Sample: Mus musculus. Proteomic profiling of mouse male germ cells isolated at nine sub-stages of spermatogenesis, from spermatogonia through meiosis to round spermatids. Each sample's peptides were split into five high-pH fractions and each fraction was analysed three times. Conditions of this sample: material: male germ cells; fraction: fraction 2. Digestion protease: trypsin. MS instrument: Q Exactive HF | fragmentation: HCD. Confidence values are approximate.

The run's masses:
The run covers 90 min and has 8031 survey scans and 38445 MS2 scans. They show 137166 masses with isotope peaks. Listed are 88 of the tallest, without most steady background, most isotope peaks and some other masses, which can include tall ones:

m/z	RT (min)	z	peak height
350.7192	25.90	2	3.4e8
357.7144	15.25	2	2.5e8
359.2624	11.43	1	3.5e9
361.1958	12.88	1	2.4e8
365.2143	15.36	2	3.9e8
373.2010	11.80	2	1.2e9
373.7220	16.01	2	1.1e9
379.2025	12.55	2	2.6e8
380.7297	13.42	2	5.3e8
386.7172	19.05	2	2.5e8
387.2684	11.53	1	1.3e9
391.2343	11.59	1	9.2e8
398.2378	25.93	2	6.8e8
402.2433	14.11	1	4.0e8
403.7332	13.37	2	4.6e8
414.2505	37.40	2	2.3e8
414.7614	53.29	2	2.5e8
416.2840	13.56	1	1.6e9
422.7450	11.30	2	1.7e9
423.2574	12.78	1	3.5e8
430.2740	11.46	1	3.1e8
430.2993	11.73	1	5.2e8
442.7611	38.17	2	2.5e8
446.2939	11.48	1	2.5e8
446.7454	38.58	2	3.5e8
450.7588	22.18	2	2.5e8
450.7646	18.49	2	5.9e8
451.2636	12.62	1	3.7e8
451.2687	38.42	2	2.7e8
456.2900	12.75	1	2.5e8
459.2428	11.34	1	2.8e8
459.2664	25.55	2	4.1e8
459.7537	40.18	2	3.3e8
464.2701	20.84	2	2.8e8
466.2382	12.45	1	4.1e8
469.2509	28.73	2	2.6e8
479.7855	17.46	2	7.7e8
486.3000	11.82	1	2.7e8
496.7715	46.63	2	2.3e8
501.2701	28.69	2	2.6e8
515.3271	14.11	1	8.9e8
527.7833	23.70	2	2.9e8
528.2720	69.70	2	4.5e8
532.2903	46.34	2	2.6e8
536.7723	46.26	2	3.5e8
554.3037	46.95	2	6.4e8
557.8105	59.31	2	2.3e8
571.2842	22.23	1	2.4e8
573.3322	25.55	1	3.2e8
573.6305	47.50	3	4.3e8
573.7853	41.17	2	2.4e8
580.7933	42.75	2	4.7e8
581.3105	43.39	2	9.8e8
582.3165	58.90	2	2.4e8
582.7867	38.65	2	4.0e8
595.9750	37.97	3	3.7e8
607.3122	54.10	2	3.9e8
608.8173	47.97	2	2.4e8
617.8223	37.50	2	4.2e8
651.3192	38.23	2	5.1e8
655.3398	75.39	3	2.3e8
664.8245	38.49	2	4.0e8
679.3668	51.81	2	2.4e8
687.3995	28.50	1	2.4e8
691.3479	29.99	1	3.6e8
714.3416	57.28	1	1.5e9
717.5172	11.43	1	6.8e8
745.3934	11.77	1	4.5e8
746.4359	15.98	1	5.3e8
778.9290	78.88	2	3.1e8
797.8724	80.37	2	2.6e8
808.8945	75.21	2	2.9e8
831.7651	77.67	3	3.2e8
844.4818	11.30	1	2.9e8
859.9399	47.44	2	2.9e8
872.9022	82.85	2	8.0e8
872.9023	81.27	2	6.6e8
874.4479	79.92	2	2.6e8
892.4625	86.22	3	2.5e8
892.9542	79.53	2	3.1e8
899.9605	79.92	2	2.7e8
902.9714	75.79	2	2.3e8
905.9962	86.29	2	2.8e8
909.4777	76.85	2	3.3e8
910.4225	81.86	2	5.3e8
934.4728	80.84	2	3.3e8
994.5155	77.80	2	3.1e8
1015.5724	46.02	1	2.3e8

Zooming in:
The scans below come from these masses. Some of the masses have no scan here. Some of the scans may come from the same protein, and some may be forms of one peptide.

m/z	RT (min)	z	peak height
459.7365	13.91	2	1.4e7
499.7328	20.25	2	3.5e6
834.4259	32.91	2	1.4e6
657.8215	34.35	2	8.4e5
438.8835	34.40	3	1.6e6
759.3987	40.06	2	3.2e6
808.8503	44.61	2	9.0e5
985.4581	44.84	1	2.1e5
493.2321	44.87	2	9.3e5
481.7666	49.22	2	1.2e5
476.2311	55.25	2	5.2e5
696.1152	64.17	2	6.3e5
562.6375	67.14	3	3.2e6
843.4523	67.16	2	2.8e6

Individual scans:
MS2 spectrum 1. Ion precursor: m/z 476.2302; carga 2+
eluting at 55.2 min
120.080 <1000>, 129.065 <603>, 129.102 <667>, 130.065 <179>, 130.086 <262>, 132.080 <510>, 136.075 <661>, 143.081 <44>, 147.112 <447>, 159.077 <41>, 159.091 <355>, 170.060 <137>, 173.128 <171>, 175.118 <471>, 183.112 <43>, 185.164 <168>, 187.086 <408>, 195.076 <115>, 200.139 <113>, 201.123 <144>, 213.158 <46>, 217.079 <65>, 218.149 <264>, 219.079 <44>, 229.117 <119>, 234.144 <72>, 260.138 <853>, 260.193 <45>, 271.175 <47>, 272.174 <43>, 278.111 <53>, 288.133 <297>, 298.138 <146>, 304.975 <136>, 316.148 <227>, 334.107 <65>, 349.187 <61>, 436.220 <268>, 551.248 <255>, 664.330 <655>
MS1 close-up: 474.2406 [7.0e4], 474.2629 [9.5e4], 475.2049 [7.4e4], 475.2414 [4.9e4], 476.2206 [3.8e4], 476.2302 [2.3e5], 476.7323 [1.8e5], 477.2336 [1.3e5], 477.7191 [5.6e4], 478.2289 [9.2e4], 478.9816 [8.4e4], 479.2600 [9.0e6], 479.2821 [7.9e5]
Ranked matches:
1. TWLDSMAK (prob. 0.99)
Protein: Dedicator of cytokinesis protein 11 (Dock11, A2AF47)
Fragment annotation: y1-H2O at 129.10, y1-NH3 at 130.09, y1 at 147.11, W immonium at 159.09, y2-H2O at 200.14, y2-NH3 at 201.12, y2 at 218.15, a2 at 260.14, b2 at 288.13, internal-LDS-H2O at 298.14, internal-LDS at 316.15, internal-DSM at 334.11, y3 at 349.19, y4 at 436.22, y5 at 551.25, y6 at 664.33

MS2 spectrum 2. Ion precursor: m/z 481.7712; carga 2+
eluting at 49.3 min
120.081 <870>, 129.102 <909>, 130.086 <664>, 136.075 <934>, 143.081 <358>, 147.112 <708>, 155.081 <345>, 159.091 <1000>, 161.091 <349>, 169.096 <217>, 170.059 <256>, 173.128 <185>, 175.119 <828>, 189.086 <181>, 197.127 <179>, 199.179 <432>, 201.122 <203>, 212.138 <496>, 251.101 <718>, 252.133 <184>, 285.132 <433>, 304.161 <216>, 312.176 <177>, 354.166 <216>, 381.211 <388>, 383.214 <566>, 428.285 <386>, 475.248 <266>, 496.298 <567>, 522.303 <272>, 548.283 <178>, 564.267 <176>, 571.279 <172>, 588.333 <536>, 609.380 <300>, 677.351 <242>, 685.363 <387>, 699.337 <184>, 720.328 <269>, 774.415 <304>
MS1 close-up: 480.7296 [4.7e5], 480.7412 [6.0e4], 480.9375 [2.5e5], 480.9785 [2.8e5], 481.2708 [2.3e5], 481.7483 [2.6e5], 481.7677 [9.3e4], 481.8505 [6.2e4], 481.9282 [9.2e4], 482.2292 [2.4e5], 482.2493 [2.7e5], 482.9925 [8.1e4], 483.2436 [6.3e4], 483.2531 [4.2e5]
Ranked matches:
1. [Gln->pyro-Glu]-QEILLAHR (prob. 0.80)
2. something unlisted (prob. 0.20)
Protein: Calcium and integrin-binding protein 1 (Cib1, Q9Z0F4), if the peptide is right
Fragment annotation: y1 at 175.12, y2 at 312.18, b3 at 354.17, y3 at 383.21, y4 at 496.30, y5 at 609.38

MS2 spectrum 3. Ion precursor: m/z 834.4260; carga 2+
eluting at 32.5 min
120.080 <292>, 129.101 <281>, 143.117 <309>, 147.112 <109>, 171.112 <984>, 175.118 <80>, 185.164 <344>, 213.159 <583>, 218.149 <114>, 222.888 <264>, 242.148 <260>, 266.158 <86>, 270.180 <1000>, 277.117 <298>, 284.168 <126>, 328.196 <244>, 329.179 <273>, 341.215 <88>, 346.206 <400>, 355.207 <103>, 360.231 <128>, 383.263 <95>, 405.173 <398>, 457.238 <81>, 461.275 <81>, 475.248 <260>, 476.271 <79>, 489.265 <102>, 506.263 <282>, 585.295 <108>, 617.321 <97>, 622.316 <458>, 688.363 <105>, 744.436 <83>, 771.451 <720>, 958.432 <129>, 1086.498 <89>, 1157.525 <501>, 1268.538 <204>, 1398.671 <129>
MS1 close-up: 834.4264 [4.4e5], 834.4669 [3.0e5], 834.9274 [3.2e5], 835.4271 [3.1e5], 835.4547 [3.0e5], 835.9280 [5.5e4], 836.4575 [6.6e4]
Ranked matches:
1. AVVLQAQNQMTEAHK (prob. 0.99)
Protein: Anaphase-promoting complex subunit 5 (Anapc5, Q8BTZ4)
Fragment annotation: y1-H2O at 129.10, a2 at 143.12, y1 at 147.11, b2 at 171.11, y2-H2O at 266.16, b3 at 270.18, y2 at 284.17, internal-VLQ at 341.22, y3 at 355.21, b4 at 383.26, y5 at 585.30, y8 at 958.43, y9 at 1086.50, y10 at 1157.53, y12 at 1398.67

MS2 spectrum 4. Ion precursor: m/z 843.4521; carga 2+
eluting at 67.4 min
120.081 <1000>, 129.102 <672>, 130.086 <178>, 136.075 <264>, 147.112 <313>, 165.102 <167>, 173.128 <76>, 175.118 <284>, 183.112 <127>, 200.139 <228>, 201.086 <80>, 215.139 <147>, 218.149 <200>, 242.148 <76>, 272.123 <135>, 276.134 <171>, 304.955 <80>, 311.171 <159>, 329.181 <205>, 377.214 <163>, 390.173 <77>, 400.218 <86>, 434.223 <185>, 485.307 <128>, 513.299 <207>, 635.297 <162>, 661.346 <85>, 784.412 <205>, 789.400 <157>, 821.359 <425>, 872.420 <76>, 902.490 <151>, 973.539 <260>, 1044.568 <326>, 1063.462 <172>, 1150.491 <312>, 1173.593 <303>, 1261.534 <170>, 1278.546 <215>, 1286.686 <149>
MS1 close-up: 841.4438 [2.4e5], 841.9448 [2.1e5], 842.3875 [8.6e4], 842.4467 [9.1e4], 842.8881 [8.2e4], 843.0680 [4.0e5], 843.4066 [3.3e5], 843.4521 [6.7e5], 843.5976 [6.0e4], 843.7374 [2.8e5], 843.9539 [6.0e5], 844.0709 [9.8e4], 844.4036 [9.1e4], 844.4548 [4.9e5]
Ranked matches:
1. KAEALEAAIQNLSEAK (prob. 0.99)
Protein: Anaphase-promoting complex subunit 5 (Anapc5, Q8BTZ4)
Fragment annotation: y1-H2O at 129.10, y1-NH3 at 130.09, y1 at 147.11, b2-NH3 at 183.11, b2 at 200.14, internal-AE at 201.09, y2 at 218.15, internal-IQ at 242.15, internal-AEA at 272.12, b3-H2O at 311.17, b3 at 329.18, b4 at 400.22, y4 at 434.22, a5 at 485.31, b5 at 513.30, y6 at 661.35, b8 at 784.41, y7 at 789.40, y8 at 902.49, y9 at 973.54, y10 at 1044.57, y11 at 1173.59, y12 at 1286.69

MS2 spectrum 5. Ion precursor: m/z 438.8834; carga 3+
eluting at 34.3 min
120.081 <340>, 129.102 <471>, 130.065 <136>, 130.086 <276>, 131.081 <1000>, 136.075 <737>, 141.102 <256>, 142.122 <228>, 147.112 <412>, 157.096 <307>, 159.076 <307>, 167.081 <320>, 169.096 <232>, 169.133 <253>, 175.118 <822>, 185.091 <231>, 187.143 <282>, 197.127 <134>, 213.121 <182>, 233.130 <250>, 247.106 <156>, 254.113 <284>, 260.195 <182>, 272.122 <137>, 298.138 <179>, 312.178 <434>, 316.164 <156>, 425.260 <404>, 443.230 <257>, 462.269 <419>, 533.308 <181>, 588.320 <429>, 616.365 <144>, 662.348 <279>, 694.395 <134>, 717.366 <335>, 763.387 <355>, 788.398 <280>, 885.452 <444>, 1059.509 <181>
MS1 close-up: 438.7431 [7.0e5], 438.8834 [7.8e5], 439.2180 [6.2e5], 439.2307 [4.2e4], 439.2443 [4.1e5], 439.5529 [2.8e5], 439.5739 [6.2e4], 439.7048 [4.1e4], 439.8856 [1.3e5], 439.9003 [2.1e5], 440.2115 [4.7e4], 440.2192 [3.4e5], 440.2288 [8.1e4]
Ranked matches:
1. SAPSSPAEYIHR (prob. 0.99)
Protein: ATP-dependent DNA helicase DDX31 (Ddx31, Q6NZQ2)
Fragment annotation: a2 at 131.08, Y immonium at 136.08, internal-AP-CO at 141.10, internal-PS-CO at 157.10, b2 at 159.08, internal-PS-H2O at 167.08, internal-AP at 169.10, y1 at 175.12, internal-PS at 185.09, internal-PSS-H2O at 254.11, internal-PSS at 272.12, internal-PAE at 298.14, y2 at 312.18, y3 at 425.26, y7++ at 443.23, y4 at 588.32, y5 at 717.37, y6 at 788.40, y7 at 885.45, y9 at 1059.51

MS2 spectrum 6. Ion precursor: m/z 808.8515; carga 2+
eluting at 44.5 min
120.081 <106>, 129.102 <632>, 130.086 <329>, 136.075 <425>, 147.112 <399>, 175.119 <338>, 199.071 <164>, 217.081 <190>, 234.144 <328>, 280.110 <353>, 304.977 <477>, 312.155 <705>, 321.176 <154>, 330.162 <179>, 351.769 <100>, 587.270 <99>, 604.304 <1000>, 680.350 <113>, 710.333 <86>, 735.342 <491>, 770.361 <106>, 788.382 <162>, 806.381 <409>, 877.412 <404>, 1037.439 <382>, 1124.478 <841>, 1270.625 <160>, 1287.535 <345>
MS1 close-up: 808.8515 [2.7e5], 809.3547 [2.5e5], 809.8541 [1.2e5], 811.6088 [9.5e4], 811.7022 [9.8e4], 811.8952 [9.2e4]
Ranked matches:
1. DTLYSC[Carbamidomethyl]AAMPSSASR (prob. 0.99)
Protein: Dedicator of cytokinesis protein 11 (Dock11, A2AF47)
Fragment annotation: Y immonium at 136.08, y1 at 175.12, b2-H2O at 199.07, b2 at 217.08, b3-H2O at 312.16, b3 at 330.16, y6-NH3 at 587.27, y6 at 604.30, y7 at 735.34, y8-H2O at 788.38, y8 at 806.38, y9 at 877.41, y10 at 1037.44, y11 at 1124.48, y12 at 1287.54

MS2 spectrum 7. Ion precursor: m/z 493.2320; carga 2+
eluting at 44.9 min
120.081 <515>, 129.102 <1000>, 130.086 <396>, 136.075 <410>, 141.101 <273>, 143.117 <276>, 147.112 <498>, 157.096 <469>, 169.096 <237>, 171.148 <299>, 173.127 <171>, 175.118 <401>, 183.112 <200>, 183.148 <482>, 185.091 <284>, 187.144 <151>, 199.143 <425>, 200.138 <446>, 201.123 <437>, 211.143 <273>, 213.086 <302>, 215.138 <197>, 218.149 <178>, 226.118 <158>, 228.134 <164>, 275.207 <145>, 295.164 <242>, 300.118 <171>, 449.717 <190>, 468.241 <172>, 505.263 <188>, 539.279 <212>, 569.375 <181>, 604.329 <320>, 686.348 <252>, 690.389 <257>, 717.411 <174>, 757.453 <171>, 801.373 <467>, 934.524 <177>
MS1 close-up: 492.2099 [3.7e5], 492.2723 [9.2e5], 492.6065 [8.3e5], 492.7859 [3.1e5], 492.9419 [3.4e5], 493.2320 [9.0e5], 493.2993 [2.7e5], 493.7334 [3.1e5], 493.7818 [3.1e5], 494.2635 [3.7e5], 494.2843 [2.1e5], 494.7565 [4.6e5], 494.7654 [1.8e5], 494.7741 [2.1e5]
Ranked matches:
1. SPDFASSFK (prob. 0.99)
Protein: Calcium and integrin-binding protein 1 (Cib1, Q9Z0F4)
Fragment annotation: F immonium at 120.08, y1-H2O at 129.10, y1-NH3 at 130.09, y1 at 147.11, a2 at 157.10, b2 at 185.09, b3 at 300.12, y8++ at 449.72, y4 at 468.24, y5 at 539.28, y6 at 686.35, y7 at 801.37

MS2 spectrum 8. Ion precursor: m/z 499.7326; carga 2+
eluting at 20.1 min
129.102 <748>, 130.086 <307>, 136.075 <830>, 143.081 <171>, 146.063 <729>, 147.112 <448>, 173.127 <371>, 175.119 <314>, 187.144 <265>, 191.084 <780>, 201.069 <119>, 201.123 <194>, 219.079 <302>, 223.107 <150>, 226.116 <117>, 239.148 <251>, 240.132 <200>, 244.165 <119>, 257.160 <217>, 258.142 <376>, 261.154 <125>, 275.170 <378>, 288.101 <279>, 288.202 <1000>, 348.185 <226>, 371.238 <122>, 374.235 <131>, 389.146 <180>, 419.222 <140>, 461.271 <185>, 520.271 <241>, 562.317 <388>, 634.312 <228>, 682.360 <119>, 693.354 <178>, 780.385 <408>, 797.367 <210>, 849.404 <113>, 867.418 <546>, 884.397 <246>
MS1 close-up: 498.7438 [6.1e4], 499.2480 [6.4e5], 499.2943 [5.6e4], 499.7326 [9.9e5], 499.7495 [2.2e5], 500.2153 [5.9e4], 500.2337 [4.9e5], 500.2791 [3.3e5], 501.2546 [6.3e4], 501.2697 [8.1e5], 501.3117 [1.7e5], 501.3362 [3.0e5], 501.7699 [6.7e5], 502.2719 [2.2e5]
Ranked matches:
1. MSSMTSVQK (prob. 0.99)
Protein: ATP-dependent DNA helicase DDX31 (Ddx31, Q6NZQ2)
Fragment annotation: y1-H2O at 129.10, y1-NH3 at 130.09, y1 at 147.11, a2 at 191.08, b2-H2O at 201.07, b2 at 219.08, y2-H2O at 257.16, y2-NH3 at 258.14, y2 at 275.17, b3-H2O at 288.10, y3 at 374.24, y4 at 461.27, y5 at 562.32, y6 at 693.35, y7 at 780.39, y8-H2O at 849.40, y8 at 867.42

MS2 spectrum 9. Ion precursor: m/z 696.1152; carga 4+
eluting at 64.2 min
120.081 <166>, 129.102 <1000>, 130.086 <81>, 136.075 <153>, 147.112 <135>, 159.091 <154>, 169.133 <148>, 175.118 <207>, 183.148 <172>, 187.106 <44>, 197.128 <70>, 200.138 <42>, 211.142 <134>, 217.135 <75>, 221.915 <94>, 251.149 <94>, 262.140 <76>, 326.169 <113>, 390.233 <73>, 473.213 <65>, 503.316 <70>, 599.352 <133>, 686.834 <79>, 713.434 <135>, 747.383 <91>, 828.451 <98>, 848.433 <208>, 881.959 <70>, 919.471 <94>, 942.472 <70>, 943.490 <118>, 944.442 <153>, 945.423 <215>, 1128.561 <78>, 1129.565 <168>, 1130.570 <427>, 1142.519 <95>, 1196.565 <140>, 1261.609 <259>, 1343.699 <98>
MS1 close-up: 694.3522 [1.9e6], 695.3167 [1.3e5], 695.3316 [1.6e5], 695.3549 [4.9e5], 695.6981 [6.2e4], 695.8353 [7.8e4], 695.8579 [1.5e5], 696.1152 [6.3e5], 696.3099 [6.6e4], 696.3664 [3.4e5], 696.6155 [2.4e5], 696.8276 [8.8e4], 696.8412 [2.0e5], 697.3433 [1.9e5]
Ranked matches:
1. IPINC[Carbamidomethyl]EQQVNLKPIDVATDEIKDK isolated at M+1 (prob. 0.90)
Protein: Dedicator of cytokinesis protein 11 (Dock11, A2AF47)
Fragment annotation: y1-H2O at 129.10, y1-NH3 at 130.09, y1 at 147.11, a2 at 183.15, y3-NH3++ at 187.11, b2 at 211.14, y2 at 262.14, internal-PID at 326.17, y3 at 390.23, y4 at 503.32, y6 at 747.38, y7 at 848.43, b15++ at 881.96, y8 at 919.47, b20-H2O++ at 1130.57, b10 at 1196.57, y12 at 1343.70

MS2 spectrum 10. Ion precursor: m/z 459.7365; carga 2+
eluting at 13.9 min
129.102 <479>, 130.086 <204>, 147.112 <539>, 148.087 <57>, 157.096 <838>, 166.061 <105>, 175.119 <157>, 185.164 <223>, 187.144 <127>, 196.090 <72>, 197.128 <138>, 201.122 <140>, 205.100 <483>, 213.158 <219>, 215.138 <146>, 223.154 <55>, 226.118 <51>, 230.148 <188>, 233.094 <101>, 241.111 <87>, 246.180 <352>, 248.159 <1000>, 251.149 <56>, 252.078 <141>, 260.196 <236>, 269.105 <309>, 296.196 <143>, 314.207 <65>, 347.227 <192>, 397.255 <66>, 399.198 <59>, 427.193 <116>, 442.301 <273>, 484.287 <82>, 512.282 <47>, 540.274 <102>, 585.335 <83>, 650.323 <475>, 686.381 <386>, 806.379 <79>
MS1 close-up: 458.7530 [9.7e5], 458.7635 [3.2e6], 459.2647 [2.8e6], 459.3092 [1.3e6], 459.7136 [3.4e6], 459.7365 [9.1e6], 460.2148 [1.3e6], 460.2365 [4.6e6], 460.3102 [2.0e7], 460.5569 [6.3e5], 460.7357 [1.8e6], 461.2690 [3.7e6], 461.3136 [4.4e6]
Ranked matches:
1. TMTTSHLK (prob. 0.99)
Protein: Dr1-associated corepressor (Drap1, Q9D6N5)
Fragment annotation: y1-H2O at 129.10, y1-NH3 at 130.09, y1 at 147.11, a2 at 205.10, b2 at 233.09, y2 at 260.20, y3 at 397.26, internal-TTSH at 427.19, y4 at 484.29, y5 at 585.34, y6 at 686.38

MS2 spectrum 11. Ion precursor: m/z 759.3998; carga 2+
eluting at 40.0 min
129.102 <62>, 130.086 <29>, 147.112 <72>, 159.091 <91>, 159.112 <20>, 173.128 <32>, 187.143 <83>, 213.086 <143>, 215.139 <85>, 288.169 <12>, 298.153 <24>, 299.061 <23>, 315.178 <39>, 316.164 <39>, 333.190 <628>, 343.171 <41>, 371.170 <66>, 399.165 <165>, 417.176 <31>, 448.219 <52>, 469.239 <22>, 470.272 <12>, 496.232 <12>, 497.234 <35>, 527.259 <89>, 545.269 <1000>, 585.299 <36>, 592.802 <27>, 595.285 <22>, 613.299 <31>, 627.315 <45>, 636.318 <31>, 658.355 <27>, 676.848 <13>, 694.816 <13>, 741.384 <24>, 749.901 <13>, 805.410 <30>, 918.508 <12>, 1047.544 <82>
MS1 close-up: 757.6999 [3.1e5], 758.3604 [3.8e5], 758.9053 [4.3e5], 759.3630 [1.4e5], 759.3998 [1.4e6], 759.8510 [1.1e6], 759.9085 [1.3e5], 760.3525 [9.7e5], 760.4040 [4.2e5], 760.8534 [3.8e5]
Ranked matches:
1. RADSYVLLEHSVK isolated at M+1 (prob. 0.75)
2. something unlisted (prob. 0.25)
Protein: Anaphase-promoting complex subunit 5 (Anapc5, Q8BTZ4), if the peptide is right
Fragment annotation: y1-H2O at 129.10, y1-NH3 at 130.09, y1 at 147.11, a3 at 315.18, b3 at 343.17, y4 at 470.27, b10++ at 592.80, b11-H2O++ at 627.32, b11++ at 636.32, b12-H2O++ at 676.85, p-H2O++ at 749.90, b7 at 805.41, b8 at 918.51, b9 at 1047.54

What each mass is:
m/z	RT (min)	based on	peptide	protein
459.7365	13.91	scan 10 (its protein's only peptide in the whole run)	TMTTSHLK	Drap1 (rests on one peptide)
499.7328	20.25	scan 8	MSSMTSVQK	Ddx31
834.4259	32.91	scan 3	AVVLQAQNQMTEAHK	Anapc5
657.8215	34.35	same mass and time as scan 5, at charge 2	SAPSSPAEYIHR	Ddx31
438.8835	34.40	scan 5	SAPSSPAEYIHR	Ddx31
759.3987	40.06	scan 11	RADSYVLLEHSVK isolated at M+1 (uncertain)	Anapc5, if the peptide is right
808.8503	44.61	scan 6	DTLYSC[Carbamidomethyl]AAMPSSASR	Dock11
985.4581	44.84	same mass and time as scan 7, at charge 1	SPDFASSFK	Cib1
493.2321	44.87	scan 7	SPDFASSFK	Cib1
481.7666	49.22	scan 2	[Gln->pyro-Glu]-QEILLAHR (uncertain)	Cib1, if the peptide is right
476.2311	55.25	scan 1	TWLDSMAK	Dock11
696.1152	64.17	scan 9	IPINC[Carbamidomethyl]EQQVNLKPIDVATDEIKDK isolated at M+1	Dock11
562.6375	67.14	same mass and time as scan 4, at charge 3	KAEALEAAIQNLSEAK	Anapc5
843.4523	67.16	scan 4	KAEALEAAIQNLSEAK	Anapc5

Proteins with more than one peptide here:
- Scans 1, 6 and 9: 3 peptides of Dedicator of cytokinesis protein 11 (Dock11, A2AF47). These scans cover residues 1185-1199, 1620-1627 and 1902-1925 of its 2073 residues.
- Scans 3 and 4: 2 peptides of Anaphase-promoting complex subunit 5 (Anapc5, Q8BTZ4). These scans cover residues 533-547 and 668-683 of its 740 residues. Scan 11 may belong here too.
- Scans 5 and 8: 2 peptides of ATP-dependent DNA helicase DDX31 (Ddx31, Q6NZQ2). These scans cover residues 124-132 and 468-479 of its 687 residues.